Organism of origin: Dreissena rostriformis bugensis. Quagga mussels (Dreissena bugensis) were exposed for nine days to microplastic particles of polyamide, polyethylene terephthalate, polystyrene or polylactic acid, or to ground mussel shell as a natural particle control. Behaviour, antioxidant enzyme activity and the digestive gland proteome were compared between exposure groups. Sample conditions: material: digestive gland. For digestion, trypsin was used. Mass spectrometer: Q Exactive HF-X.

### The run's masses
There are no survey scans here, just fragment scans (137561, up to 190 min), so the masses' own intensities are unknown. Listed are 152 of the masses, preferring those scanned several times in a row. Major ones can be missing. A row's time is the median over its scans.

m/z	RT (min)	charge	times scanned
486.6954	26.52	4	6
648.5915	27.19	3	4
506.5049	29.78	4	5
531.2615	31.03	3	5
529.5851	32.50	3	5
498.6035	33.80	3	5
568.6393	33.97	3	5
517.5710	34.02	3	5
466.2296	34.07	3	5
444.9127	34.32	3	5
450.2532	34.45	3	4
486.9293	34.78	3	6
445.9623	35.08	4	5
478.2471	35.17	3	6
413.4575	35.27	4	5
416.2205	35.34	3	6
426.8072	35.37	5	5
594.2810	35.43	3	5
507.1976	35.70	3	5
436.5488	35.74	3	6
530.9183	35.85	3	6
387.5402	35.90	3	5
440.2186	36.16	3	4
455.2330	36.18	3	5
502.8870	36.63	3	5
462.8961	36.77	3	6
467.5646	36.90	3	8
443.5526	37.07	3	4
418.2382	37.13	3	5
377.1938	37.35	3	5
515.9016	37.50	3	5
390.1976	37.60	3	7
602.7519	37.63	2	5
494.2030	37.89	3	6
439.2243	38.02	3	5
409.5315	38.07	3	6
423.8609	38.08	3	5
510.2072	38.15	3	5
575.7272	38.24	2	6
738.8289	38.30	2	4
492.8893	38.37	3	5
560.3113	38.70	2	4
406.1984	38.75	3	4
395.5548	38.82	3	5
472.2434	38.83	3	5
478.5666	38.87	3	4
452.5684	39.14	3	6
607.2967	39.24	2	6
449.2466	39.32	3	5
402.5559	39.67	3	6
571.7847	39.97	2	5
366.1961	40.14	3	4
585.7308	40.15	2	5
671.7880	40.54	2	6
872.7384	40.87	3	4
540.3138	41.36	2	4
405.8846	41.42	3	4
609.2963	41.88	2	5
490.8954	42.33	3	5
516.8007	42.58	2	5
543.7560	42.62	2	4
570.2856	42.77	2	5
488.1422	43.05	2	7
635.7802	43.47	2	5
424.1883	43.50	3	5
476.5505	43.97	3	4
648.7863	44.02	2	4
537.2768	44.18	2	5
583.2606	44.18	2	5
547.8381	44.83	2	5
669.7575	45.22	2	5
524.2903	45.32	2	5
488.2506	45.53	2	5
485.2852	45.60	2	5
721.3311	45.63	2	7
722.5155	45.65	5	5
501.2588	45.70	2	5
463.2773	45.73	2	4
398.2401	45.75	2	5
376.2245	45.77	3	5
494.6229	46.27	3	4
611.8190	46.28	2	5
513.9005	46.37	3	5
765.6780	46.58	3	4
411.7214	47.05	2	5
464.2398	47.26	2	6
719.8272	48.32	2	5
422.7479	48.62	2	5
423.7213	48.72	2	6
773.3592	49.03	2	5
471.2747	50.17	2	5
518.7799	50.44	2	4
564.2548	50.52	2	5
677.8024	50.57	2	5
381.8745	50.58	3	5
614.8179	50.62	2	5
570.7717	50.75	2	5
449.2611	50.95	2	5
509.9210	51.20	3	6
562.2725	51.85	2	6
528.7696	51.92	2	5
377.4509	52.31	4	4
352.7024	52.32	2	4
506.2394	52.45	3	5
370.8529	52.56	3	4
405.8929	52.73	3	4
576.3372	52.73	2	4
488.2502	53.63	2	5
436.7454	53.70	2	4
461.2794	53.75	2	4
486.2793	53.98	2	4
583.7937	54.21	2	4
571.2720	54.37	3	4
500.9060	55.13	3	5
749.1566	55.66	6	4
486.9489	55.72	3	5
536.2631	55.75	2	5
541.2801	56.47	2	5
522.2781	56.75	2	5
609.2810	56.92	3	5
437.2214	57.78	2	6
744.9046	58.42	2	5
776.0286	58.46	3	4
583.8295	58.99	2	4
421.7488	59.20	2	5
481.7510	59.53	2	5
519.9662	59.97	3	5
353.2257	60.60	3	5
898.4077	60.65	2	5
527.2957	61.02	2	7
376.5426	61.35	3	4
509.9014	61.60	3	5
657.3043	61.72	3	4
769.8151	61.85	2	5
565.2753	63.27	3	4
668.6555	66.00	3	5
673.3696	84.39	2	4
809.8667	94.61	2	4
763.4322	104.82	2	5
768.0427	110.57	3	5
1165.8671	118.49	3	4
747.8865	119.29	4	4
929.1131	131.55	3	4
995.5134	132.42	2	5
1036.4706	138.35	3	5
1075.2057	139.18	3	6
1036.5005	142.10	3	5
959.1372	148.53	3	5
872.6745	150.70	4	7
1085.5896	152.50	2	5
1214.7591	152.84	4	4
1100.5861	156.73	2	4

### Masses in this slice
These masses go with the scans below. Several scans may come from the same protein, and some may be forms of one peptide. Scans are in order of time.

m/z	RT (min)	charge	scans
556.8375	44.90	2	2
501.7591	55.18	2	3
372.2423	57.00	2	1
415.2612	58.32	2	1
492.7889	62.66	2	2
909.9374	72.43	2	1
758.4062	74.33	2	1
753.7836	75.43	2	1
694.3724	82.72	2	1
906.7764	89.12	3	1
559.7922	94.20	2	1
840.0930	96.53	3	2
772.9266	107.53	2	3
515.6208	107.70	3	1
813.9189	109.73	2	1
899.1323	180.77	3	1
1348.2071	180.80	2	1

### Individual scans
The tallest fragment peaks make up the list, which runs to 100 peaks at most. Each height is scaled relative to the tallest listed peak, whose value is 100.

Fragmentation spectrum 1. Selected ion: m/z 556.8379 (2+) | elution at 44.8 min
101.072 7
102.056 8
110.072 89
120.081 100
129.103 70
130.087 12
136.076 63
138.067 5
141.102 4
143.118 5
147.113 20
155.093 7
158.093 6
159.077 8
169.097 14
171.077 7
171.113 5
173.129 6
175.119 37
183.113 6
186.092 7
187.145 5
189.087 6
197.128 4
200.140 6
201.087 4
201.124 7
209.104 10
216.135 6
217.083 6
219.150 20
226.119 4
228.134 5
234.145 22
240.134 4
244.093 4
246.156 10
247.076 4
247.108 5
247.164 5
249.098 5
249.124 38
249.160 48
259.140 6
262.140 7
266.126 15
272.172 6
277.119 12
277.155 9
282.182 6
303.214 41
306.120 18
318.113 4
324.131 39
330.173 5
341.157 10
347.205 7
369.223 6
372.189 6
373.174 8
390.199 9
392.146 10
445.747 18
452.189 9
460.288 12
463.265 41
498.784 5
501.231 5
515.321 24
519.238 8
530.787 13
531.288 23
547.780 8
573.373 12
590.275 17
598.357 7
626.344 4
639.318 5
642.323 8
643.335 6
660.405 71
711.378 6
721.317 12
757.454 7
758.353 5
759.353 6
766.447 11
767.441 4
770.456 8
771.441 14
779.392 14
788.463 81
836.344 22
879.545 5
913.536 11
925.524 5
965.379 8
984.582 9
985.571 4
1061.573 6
Fragment matches:
102.056 → imm(E)
129.103 → y1-H2O
130.087 → y1-NH3
147.113 → y1
183.113 → b2-NH3
200.140 → b2
216.135 → y2-H2O
234.145 → y2
240.134 → b3-NH3
249.160 → y5-H2O(2+)
515.321 → y5
598.357 → b6
757.454 → y7
766.447 → b8
913.536 → y9
984.582 → y10
Proposed peptide: KAGVLEPAISK (confidence 0.90)
Looks chimeric with: DAHQSLLATR, 2+, precursor 556.30. Ions: y1 175.119, b3 324.131, y3 347.205, b4 452.189, y4 460.288, y5 573.373, y6 660.405, y7 788.463, y8 925.524

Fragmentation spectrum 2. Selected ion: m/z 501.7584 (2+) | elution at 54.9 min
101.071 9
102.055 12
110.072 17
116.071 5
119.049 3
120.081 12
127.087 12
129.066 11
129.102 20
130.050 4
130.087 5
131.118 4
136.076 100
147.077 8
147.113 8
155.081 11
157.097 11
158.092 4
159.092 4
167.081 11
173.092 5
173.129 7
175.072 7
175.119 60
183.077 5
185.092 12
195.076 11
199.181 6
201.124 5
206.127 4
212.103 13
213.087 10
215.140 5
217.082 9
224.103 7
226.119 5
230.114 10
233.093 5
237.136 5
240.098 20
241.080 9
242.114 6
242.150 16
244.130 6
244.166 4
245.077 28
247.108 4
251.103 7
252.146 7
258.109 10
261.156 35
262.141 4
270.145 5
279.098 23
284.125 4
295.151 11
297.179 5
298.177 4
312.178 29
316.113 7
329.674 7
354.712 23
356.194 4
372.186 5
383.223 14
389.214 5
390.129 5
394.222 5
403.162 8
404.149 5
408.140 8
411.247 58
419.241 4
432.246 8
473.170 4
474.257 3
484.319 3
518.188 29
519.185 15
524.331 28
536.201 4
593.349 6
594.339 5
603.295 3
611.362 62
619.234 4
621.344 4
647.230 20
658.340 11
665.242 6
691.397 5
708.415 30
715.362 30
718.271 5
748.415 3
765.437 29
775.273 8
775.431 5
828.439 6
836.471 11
Fragment matches:
102.055 → imm(E)
129.102 → y1-H2O
130.087 → y1-NH3
147.077 → a2
147.113 → y1
175.072 → b2
244.130 → y2-H2O
262.141 → y2
270.145 → b3-H2O
329.674 → y6(2+)
432.246 → y4
658.340 → y6
715.362 → y7
828.439 → y8
Proposed peptide: SSLGPEGLDK (confidence 0.90)
Looks chimeric with: QEYDEAGPSIVHR, 3+, precursor 500.91. Ions: y1 175.119, b2 258.109, y2 312.178, y3 411.247, y4 524.331, b4 536.201, y5 611.362, b5 665.242, y6 708.415, y7 765.437, y8 836.471

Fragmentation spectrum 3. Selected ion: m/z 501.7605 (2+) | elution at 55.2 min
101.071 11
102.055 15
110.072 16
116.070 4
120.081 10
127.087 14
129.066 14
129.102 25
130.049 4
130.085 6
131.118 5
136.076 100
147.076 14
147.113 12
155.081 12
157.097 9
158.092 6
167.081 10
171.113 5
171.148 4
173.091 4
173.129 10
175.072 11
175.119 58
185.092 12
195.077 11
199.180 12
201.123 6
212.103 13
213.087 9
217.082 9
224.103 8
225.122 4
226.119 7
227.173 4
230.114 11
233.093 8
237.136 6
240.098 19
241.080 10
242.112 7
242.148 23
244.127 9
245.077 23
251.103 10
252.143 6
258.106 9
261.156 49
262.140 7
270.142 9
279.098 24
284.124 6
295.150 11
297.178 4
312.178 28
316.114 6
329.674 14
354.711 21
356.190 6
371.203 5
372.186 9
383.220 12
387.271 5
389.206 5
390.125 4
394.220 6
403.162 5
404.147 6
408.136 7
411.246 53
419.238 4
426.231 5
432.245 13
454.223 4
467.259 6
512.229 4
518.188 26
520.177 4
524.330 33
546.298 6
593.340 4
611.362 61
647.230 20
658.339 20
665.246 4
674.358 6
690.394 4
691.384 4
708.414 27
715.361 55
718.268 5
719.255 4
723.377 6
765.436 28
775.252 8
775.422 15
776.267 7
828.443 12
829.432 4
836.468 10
Same precursor as scan 2 and at about the same time. Recurring here: scan 2's b2, y1, y2, y4, y6, y6(2+), y7 and y8.
Fragment matches:
102.055 → imm(E)
129.102 → y1-H2O
130.085 → y1-NH3
147.076 → a2
147.113 → y1
175.072 → b2
244.127 → y2-H2O
262.140 → y2
270.142 → b3-H2O
329.674 → y6(2+)
432.245 → y4
658.339 → y6
715.361 → y7
828.443 → y8
Proposed peptide: SSLGPEGLDK (confidence 0.90)
Looks chimeric with: QEYDEAGPSIVHR, 3+, precursor 500.91. Ions: y1 175.119, b2 258.106, y2 312.178, y3 411.246, y4 524.330, y5 611.362, y6 708.414, y7 765.436, y8 836.468

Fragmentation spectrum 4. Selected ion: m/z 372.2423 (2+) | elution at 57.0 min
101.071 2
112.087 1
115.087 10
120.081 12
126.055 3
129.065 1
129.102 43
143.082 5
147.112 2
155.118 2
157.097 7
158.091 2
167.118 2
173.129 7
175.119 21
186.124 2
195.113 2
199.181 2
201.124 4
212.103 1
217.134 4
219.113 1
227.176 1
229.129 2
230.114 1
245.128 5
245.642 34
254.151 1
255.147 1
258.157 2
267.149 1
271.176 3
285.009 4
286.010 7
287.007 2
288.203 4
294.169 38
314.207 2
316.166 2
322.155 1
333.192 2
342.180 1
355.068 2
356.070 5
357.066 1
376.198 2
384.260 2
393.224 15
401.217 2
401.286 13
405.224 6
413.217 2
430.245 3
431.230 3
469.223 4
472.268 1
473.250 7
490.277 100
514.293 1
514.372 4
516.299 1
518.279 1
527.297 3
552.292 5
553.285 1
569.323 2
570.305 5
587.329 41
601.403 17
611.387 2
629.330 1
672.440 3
Fragment matches:
112.087 → imm(R-NH3)
115.087 → a2
143.082 → b2
158.091 → y1-NH3
175.119 → y1
212.103 → b3-H2O
230.114 → b3
271.176 → y2-NH3
288.203 → y2
384.260 → y3-NH3
401.286 → y3
514.372 → y4
601.403 → y5
672.440 → y6
Proposed peptide: AASIILR (confidence 0.99)

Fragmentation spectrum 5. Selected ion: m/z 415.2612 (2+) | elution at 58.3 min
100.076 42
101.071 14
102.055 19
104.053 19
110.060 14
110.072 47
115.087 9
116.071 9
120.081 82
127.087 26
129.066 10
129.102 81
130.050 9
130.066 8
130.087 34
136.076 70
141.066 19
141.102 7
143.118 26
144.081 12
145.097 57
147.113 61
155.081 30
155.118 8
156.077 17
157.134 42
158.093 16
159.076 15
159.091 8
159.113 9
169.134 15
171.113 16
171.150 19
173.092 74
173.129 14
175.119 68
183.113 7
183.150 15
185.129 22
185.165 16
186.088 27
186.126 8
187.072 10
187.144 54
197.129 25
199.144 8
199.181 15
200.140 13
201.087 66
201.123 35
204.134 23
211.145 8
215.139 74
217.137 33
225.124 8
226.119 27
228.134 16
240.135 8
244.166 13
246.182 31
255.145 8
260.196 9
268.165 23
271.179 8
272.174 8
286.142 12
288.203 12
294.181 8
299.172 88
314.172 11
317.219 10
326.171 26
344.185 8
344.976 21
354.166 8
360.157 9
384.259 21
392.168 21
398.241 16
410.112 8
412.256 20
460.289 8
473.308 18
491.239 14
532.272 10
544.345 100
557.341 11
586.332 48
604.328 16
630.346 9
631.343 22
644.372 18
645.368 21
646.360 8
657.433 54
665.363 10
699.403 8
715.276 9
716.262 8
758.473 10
Fragment matches:
129.102 → y1-H2O
130.087 → y1-NH3
145.097 → a2
147.113 → y1
155.081 → b2-H2O
173.092 → b2
246.182 → y2
268.165 → b3-H2O
299.172 → int IAN
398.241 → int ANIV
412.256 → int IANI
473.308 → y4
544.345 → y5
657.433 → y6
758.473 → y7
Proposed peptide: ATIANIVK (confidence 0.99)

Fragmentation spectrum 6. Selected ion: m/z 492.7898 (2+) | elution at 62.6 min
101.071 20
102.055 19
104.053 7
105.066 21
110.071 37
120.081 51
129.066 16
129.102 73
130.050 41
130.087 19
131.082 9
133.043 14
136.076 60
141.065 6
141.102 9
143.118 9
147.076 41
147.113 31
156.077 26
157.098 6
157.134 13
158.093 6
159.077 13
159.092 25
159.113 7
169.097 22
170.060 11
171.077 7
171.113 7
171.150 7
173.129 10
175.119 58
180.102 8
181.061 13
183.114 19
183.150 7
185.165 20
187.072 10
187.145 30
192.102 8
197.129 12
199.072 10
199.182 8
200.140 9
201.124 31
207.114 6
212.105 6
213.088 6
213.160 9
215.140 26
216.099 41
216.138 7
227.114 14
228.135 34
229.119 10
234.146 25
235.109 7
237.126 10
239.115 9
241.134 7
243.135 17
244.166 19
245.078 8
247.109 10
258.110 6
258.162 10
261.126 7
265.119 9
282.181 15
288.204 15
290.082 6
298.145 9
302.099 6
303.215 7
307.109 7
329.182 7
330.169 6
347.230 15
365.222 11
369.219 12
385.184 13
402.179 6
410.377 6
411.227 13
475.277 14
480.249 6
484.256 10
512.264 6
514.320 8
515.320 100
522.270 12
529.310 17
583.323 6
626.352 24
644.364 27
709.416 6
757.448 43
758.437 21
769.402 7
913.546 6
Relative to scan 1, the neutral mass is about 128.10 Da lighter. Recurring here: scan 1's y1, y2, y5, y7 and y9.
Fragment matches:
101.071 → a2
102.055 → imm(E)
129.066 → b2
129.102 → y1-H2O
130.087 → y1-NH3
147.113 → y1
200.140 → a3
216.138 → y2-H2O
228.135 → b3
234.146 → y2
258.162 → y5(2+)
282.181 → int PAI
347.230 → y3
411.227 → int LEPA
515.320 → y5
626.352 → y6-H2O
644.364 → y6
757.448 → y7
913.546 → y9
Proposed peptide: AGVLEPAISK (confidence 0.99)

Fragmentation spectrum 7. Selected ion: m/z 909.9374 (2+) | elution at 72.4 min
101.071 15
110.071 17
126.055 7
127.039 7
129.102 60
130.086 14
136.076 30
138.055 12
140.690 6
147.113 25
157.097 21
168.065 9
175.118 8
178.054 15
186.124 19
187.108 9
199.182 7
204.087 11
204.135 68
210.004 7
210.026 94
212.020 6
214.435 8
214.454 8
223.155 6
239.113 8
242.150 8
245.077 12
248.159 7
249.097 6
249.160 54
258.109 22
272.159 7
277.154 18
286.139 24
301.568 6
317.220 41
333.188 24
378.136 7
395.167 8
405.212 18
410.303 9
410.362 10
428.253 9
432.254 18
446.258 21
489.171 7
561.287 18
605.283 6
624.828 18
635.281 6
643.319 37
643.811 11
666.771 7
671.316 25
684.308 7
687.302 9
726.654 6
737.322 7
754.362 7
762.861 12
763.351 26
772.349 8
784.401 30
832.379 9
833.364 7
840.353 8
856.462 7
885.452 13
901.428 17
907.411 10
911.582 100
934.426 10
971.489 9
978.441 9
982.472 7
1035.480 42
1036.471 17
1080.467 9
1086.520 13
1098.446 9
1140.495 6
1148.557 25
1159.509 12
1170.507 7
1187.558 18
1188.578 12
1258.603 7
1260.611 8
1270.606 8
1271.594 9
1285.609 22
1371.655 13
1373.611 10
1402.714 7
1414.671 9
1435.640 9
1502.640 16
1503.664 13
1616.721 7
Fragment matches: none
Proposed peptide: unassigned

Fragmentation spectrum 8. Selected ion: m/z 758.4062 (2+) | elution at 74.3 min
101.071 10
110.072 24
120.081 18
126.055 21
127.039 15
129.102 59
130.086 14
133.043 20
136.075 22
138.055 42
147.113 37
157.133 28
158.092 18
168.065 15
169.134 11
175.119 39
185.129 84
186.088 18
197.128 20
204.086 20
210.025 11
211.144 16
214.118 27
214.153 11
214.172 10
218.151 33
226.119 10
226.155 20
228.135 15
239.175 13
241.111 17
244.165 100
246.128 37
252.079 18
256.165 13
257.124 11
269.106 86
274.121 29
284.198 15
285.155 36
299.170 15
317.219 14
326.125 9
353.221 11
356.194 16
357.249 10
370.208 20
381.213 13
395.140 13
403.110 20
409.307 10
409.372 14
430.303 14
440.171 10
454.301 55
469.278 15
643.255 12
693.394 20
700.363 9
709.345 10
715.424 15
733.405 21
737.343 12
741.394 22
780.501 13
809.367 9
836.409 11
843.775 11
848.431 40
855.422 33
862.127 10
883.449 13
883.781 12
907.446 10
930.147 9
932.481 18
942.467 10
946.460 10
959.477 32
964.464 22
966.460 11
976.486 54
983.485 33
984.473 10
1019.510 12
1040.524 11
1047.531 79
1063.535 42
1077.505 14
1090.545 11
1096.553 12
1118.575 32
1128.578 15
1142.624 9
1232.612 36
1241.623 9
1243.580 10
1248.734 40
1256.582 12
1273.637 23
Fragment matches:
101.071 → imm(Q)
129.102 → y1-H2O
130.086 → y1-NH3
147.113 → y1
157.133 → a2
185.129 → b2
218.151 → y2
257.124 → int NAA
284.198 → b3
285.155 → int AVN
317.219 → y3
356.194 → int AVNA
381.213 → b4-NH3
430.303 → y4
469.278 → b5
733.405 → y7
848.431 → y8
959.477 → y9-NH3
976.486 → y9
1047.531 → y10
1118.575 → y11
1232.612 → y12
Proposed peptide: LAVNAAQDSTDLVAK (confidence 0.99)

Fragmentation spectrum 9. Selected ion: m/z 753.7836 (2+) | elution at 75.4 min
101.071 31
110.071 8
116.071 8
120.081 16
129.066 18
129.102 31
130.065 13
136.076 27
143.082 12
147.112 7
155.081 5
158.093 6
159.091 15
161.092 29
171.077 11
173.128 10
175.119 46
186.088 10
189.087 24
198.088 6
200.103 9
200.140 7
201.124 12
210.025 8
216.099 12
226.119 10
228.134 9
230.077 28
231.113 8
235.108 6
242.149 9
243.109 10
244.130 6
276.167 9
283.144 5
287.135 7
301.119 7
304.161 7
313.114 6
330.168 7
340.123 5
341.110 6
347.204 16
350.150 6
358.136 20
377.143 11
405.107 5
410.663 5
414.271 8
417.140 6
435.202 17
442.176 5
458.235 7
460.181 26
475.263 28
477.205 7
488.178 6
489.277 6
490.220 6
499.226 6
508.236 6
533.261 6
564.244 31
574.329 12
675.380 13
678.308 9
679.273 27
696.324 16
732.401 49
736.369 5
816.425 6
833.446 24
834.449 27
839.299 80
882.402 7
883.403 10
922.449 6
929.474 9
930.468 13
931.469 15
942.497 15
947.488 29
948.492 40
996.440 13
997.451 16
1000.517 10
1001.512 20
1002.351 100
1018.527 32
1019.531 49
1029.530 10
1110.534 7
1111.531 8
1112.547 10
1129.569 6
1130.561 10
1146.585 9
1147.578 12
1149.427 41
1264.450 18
Fragment matches:
101.071 → a2
120.081 → imm(F)
129.066 → b2
136.076 → imm(Y)
158.093 → y1-NH3
175.119 → y1
243.109 → b3
287.135 → y2-NH3
304.161 → y2
340.123 → b4-H2O
341.110 → b4-NH3
358.136 → b4
377.143 → int NDF
405.107 → int C[Carbamidomethyl]DE
435.202 → y3
488.178 → b5-NH3
564.244 → y4
679.273 → y5
839.299 → y6
1002.351 → y7
1149.427 → y8
1264.450 → y9
Proposed peptide: GANDFYC[Carbamidomethyl]DEMER (confidence 0.99)
Looks chimeric with: TSTDKYWNLQANTGTVQATR, 3+, precursor 752.37. Ions: b2 189.087, y2 276.167, y3 347.204, y4 475.263, y5 574.329, y6 675.380, b6 696.324, y7 732.401, y8 833.446, b7 882.402, y9 947.488, b8 996.440, y10 1018.527, y11 1146.585

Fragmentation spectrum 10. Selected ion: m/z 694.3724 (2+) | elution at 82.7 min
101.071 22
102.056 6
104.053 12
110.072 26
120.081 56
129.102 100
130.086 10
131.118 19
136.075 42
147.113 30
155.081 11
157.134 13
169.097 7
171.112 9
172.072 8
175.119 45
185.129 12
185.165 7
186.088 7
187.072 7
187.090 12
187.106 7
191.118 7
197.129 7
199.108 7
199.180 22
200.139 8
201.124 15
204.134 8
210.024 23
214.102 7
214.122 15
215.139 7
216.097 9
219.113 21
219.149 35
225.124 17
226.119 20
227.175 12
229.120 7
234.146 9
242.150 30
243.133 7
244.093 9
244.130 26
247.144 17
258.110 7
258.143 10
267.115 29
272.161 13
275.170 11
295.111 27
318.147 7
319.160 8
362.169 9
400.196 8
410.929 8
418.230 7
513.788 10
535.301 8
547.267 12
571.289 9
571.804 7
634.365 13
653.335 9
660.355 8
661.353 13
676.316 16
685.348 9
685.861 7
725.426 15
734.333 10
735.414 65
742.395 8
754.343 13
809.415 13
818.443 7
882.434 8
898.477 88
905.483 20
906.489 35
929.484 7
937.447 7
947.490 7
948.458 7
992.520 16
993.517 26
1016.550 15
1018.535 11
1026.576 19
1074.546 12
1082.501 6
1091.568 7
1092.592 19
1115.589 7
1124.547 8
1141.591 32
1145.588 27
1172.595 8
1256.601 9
Fragment matches:
120.081 → imm(F)
136.075 → imm(Y)
175.119 → y1
219.149 → a2
247.144 → b2
362.169 → b3
513.788 → y8(2+)
535.301 → y4
634.365 → y5
653.335 → b5
685.861 → p-NH3(2+)
735.414 → y6
898.477 → y7
1026.576 → y8
1141.591 → y9
Proposed peptide: VFDKYTVNFVR (confidence 0.99)

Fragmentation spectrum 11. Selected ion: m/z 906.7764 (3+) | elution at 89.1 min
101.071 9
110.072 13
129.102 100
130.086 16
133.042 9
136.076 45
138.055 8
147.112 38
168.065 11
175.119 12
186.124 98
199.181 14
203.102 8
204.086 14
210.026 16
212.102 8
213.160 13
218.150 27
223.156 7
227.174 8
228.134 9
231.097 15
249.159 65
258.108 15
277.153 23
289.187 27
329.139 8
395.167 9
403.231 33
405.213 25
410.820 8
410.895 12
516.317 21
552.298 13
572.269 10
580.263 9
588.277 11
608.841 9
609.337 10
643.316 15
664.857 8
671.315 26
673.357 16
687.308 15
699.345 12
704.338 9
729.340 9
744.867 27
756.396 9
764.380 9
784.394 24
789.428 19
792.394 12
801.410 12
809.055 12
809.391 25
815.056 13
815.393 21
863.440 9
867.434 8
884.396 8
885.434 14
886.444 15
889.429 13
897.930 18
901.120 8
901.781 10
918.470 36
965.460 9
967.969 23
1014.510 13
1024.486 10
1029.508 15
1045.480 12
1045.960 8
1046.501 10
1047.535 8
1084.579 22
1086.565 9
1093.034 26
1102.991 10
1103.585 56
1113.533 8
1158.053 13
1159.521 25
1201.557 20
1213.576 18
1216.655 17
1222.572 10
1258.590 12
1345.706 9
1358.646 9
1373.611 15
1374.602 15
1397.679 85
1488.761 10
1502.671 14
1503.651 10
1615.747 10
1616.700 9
Fragment matches: none
Proposed peptide: no peptide assigned

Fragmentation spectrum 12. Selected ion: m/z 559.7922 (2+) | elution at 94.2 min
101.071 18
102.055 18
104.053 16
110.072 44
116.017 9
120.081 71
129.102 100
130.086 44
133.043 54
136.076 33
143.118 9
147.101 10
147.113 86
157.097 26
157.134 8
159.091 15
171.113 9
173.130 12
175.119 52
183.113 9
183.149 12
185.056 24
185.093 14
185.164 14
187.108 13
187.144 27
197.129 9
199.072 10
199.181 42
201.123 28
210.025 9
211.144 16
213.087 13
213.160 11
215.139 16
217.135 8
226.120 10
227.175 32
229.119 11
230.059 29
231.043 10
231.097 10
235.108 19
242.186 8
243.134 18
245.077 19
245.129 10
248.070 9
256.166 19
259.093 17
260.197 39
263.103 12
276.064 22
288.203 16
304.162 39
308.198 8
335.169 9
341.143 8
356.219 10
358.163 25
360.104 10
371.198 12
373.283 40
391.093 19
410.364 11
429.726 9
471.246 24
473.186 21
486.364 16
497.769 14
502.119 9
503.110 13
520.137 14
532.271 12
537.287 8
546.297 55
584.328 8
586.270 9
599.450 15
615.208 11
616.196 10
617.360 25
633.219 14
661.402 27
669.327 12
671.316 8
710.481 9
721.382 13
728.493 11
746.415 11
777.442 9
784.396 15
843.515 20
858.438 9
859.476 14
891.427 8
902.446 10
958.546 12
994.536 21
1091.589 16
Fragment matches:
102.055 → imm(E)
129.102 → y1-H2O
130.086 → y1-NH3
133.043 → a1
147.113 → y1
242.186 → y2-H2O
248.070 → a2
260.197 → y2
276.064 → b2
356.219 → int ELI
358.163 → int DEL
360.104 → int DDE
373.283 → y3
391.093 → b3
471.246 → int DELI
473.186 → int DDEL
486.364 → y4
502.119 → b4-H2O
520.137 → b4
599.450 → y5
615.208 → b5-H2O
633.219 → b5
710.481 → y6-H2O
728.493 → y6
843.515 → y7
958.546 → y8
Proposed peptide: C[Carbamidomethyl]DDELILIK (confidence 0.99)

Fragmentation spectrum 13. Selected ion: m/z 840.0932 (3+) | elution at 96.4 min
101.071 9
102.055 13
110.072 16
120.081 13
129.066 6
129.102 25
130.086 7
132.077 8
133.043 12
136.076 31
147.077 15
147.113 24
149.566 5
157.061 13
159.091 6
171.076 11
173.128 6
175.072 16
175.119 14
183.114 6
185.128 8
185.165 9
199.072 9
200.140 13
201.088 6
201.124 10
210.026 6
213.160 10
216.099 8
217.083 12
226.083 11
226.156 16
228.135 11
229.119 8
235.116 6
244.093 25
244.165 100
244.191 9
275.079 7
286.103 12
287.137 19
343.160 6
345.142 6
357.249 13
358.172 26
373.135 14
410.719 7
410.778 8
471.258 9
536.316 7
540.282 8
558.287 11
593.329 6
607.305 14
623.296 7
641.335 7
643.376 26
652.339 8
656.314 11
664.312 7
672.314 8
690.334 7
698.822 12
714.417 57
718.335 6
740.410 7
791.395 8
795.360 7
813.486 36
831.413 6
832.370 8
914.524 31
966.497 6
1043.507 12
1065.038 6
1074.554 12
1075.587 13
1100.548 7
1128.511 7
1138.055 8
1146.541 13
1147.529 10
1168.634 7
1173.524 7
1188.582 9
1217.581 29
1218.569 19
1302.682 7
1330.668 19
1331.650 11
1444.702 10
Fragment matches: none
Proposed peptide: no peptide assigned

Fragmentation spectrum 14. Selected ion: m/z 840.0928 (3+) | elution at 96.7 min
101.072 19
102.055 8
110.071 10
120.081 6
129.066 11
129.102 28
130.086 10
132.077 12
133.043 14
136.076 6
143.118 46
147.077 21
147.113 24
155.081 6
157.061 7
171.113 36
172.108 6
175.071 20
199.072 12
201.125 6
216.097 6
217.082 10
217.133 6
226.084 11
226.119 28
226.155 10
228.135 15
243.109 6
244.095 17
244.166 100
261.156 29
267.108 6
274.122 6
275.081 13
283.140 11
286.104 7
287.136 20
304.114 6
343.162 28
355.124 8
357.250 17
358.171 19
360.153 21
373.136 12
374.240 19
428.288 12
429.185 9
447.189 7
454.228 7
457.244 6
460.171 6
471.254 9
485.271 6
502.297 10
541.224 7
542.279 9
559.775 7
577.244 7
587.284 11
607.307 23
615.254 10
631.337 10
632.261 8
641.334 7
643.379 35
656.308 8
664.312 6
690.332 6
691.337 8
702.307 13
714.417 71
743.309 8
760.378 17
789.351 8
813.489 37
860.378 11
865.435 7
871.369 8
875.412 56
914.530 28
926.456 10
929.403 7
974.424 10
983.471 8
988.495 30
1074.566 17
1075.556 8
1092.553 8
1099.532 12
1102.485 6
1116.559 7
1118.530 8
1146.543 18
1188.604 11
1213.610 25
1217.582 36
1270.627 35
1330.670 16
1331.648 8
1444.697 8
Fragment matches: none
Proposed peptide: unknown

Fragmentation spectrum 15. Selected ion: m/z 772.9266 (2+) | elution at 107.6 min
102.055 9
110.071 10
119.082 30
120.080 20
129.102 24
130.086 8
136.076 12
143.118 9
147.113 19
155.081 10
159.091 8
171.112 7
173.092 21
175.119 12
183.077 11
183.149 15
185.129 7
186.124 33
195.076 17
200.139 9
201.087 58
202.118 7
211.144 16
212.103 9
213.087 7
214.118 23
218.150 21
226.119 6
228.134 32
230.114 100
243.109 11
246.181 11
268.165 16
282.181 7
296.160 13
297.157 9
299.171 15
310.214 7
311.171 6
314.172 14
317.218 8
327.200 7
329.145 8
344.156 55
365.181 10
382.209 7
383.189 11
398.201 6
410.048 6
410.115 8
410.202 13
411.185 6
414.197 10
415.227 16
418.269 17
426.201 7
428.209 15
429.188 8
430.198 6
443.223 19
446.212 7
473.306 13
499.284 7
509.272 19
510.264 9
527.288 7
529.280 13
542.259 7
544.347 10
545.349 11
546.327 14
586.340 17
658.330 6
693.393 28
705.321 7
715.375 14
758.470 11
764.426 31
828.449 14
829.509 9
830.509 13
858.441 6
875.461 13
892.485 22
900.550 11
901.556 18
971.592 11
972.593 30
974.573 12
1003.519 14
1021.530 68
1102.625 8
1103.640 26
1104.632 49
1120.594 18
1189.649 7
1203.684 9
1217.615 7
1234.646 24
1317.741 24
Relative to scan 5, the neutral mass is about 715.33 Da heavier. Shared peaks include scan 5's y1, y2, y4, y5 and y7.
Fragment matches:
129.102 → y1-H2O
130.086 → y1-NH3
147.113 → y1
202.118 → a2
212.103 → b2-H2O
213.087 → b2-NH3
214.118 → int AAA
230.114 → b2
246.181 → y2
299.171 → int IAN
327.200 → int NIV
344.156 → b3
415.227 → a4
426.201 → b4-NH3
443.223 → b4
473.306 → y4
544.347 → y5
758.470 → y7
829.509 → y8
900.550 → y9
971.592 → y10
1102.625 → y11
Proposed peptide: TQNVMAAATIANIVK (confidence 0.99)

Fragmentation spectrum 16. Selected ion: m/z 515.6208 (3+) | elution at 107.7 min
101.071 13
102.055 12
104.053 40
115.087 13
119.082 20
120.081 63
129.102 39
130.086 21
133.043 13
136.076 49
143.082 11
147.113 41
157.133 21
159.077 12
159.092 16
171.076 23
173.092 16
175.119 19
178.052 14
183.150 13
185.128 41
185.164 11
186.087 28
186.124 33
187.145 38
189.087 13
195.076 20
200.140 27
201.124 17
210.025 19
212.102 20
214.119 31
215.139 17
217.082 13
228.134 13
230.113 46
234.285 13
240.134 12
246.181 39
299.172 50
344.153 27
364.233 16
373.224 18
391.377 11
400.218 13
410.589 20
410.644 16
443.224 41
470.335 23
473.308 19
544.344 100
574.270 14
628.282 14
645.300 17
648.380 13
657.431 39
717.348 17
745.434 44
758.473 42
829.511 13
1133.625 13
Same neutral mass as scan 15, in a different charge state and at about the same time. Shared peaks include that scan's b3, b4, y1, y2, y4, y5, y7 and y8.
Fragment matches:
101.071 → imm(Q)
104.053 → imm(M)
129.102 → y1-H2O
130.086 → y1-NH3
147.113 → y1
212.102 → b2-H2O
214.119 → int AAA
230.113 → b2
246.181 → y2
299.172 → int IAN
344.153 → b3
400.218 → int TIAN
443.224 → b4
473.308 → y4
544.344 → y5
574.270 → b5
628.282 → b6-NH3
645.300 → b6
657.431 → y6
758.473 → y7
829.511 → y8
Proposed peptide: TQNVMAAATIANIVK (confidence 0.99)

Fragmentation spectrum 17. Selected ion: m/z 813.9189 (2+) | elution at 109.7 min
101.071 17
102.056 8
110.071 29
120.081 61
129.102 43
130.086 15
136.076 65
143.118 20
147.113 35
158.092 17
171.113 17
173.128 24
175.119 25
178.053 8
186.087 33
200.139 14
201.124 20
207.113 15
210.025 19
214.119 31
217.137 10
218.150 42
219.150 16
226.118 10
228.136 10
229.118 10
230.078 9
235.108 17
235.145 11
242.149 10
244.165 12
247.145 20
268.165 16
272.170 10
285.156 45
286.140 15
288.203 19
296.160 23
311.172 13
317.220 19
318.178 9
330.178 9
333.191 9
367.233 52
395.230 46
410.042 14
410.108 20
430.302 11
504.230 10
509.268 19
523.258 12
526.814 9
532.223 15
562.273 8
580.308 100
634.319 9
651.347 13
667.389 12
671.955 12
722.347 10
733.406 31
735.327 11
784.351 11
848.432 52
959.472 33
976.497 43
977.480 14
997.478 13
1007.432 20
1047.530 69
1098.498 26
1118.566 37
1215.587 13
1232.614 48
Relative to scan 8, the neutral mass is about 111.03 Da heavier. Shared peaks include scan 8's y3, y4, y7, y8, y9, y10, y11 and y12. Shifted by that mass: that scan's b2 to 296.160 (b3 here), b3 to 395.230 (b4 here), b5 to 580.308 (b6 here).
Fragment matches:
101.071 → imm(Q)
129.102 → y1-H2O
130.086 → y1-NH3
143.118 → int AV-CO
147.113 → y1
158.092 → int NA-CO
171.113 → int AV
186.087 → int NA
200.139 → y2-H2O
201.124 → y2-NH3
207.113 → b2-H2O
214.119 → int VN
218.150 → y2
229.118 → int DL
268.165 → a3
285.156 → int AVN
296.160 → b3
317.220 → y3
367.233 → a4
395.230 → b4
430.302 → y4
509.268 → b5
580.308 → b6
634.319 → b7-NH3
651.347 → b7
733.406 → y7
848.432 → y8
959.472 → y9-NH3
976.497 → y9
1047.530 → y10
1118.566 → y11
1215.587 → y12-NH3
1232.614 → y12
Proposed peptide: [Gln->pyro-Glu]-QLAVNAAQDSTDLVAK (confidence 0.99)

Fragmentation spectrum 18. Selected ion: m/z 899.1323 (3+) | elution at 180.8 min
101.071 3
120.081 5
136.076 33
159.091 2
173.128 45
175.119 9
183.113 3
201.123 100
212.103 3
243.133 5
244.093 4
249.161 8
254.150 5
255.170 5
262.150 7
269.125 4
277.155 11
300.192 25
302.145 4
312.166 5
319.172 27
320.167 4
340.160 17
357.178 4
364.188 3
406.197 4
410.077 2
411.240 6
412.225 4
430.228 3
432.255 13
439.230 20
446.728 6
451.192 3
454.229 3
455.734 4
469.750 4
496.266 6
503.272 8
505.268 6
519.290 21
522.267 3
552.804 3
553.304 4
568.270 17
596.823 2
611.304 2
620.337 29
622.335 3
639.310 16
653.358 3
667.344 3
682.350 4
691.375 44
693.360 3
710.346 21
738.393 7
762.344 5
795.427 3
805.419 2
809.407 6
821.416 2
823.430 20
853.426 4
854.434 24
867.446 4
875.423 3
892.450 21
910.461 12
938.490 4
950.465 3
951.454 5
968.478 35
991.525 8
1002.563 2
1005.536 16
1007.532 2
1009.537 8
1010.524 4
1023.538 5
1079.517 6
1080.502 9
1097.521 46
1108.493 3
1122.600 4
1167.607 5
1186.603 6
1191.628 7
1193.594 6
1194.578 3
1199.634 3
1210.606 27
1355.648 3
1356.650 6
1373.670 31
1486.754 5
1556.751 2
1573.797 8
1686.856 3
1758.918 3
Fragment matches:
136.076 → imm(Y)
173.128 → a2
175.119 → y1
183.113 → b2-H2O
201.123 → b2
212.103 → int PGG
243.133 → int LE
244.093 → int EN
249.161 → int IY-CO
254.150 → int VPG
262.150 → y2
269.125 → int PGGG
277.155 → int IY
300.192 → b3
302.145 → y3-NH3
319.172 → y3
340.160 → int PGGGA
357.178 → int LEN
364.188 → int SIY
406.197 → int YLE
432.255 → y4
439.230 → int PGGGAV
519.290 → y5
620.337 → y6
691.375 → y7
854.434 → y8
867.446 → b10
938.490 → b11
950.465 → y9-H2O
951.454 → y9-NH3
968.478 → y9
991.525 → b12-H2O
1009.537 → b12
1079.517 → y10-H2O
1080.502 → y10-NH3
1097.521 → y10
1122.600 → b13
1191.628 → b14-H2O
1193.594 → y11-NH3
1210.606 → y11
1355.648 → y12-H2O
1356.650 → y12-NH3
1373.670 → y12
1486.754 → y13
1556.751 → y14-NH3
1573.797 → y14
1686.856 → y15
Proposed peptide: TVVPGGGAVEAALSIYLENYATSLGSR (confidence 0.99)

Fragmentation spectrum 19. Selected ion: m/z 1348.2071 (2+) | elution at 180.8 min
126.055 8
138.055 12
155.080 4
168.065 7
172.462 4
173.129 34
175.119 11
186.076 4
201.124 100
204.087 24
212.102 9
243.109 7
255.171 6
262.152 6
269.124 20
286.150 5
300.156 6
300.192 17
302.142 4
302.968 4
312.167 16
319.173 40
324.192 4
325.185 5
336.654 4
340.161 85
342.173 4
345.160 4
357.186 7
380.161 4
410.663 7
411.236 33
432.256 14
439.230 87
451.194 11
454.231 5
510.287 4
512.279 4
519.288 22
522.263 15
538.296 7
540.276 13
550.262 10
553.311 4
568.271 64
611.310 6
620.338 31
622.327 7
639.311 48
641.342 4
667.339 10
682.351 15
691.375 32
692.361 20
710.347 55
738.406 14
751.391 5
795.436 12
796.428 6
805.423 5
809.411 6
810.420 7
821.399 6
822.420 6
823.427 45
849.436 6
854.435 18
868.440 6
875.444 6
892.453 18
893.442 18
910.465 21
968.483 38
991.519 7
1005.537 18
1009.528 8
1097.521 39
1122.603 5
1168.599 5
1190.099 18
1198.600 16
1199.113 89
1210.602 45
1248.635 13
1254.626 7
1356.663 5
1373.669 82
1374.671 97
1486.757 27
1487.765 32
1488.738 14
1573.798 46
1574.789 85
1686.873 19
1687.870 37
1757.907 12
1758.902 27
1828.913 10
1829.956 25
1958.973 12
The same neutral mass as scan 18, in a different charge state and at about the same time. The peaks in common include that scan's y8, y9, y10, y11, y12, y13, y14 and y15.
Fragment matches:
173.129 → a2
175.119 → y1
201.124 → b2
212.102 → int PGG
243.109 → int GGGA
262.152 → y2
269.124 → int PGGG
300.156 → int AVE
300.192 → b3
302.142 → y3-NH3
319.173 → y3
340.161 → int PGGGA
432.256 → y4
439.230 → int PGGGAV
519.288 → y5
620.338 → y6
691.375 → y7
738.406 → b9
849.436 → b10-H2O
854.435 → y8
968.483 → y9
991.519 → b12-H2O
1009.528 → b12
1097.521 → y10
1122.603 → b13
1190.099 → y24-NH3(2+)
1198.600 → y24(2+)
1210.602 → y11
1356.663 → y12-NH3
1373.669 → y12
1374.671 → y12 isotope
1486.757 → y13
1487.765 → y13 isotope
1573.798 → y14
1574.789 → y14 isotope
1686.873 → y15
1687.870 → y15 isotope
1757.907 → y16
Proposed peptide: TVVPGGGAVEAALSIYLENYATSLGSR (confidence 0.99)

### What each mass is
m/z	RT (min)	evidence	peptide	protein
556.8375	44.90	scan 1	KAGVLEPAISK	T-complex protein 1 subunit alpha (A0A9D4LJC9)
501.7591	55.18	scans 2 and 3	SSLGPEGLDK	T-complex protein 1 subunit alpha (A0A9D4LJC9)
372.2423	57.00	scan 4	AASIILR	T-complex protein 1 subunit alpha (A0A9D4LJC9)
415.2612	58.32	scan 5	ATIANIVK	T-complex protein 1 subunit alpha (A0A9D4LJC9)
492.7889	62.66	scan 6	AGVLEPAISK	T-complex protein 1 subunit alpha (A0A9D4LJC9)
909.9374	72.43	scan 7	no label	-
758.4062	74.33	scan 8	LAVNAAQDSTDLVAK	T-complex protein 1 subunit alpha (A0A9D4LJC9)
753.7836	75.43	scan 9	GANDFYC[Carbamidomethyl]DEMER	T-complex protein 1 subunit alpha (A0A9D4LJC9)
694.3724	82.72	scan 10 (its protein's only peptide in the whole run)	VFDKYTVNFVR	EF-hand domain-containing protein (A0A9D3Y5Y8) (rests on one peptide)
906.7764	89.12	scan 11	no label	-
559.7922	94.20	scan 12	C[Carbamidomethyl]DDELILIK	T-complex protein 1 subunit alpha (A0A9D4LJC9)
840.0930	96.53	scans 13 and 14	no label	-
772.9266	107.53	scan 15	TQNVMAAATIANIVK	T-complex protein 1 subunit alpha (A0A9D4LJC9)
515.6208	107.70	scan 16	TQNVMAAATIANIVK	T-complex protein 1 subunit alpha (A0A9D4LJC9)
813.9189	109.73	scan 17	[Gln->pyro-Glu]-QLAVNAAQDSTDLVAK	T-complex protein 1 subunit alpha (A0A9D4LJC9)
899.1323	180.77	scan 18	TVVPGGGAVEAALSIYLENYATSLGSR	T-complex protein 1 subunit alpha (A0A9D4LJC9)
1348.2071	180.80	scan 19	TVVPGGGAVEAALSIYLENYATSLGSR	T-complex protein 1 subunit alpha (A0A9D4LJC9)

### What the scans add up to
- Scans 1, 2, 3, 4, 5, 6, 8, 9, 12, 15, 16, 17, 18 and 19: 11 peptides of T-complex protein 1 subunit alpha (DPMN_102628, A0A9D4LJC9, Dreissena polymorpha). These scans cover residues 22-46, 360-368, 375-393, 410-436, 454-469 and 503-513 of its 555 residues.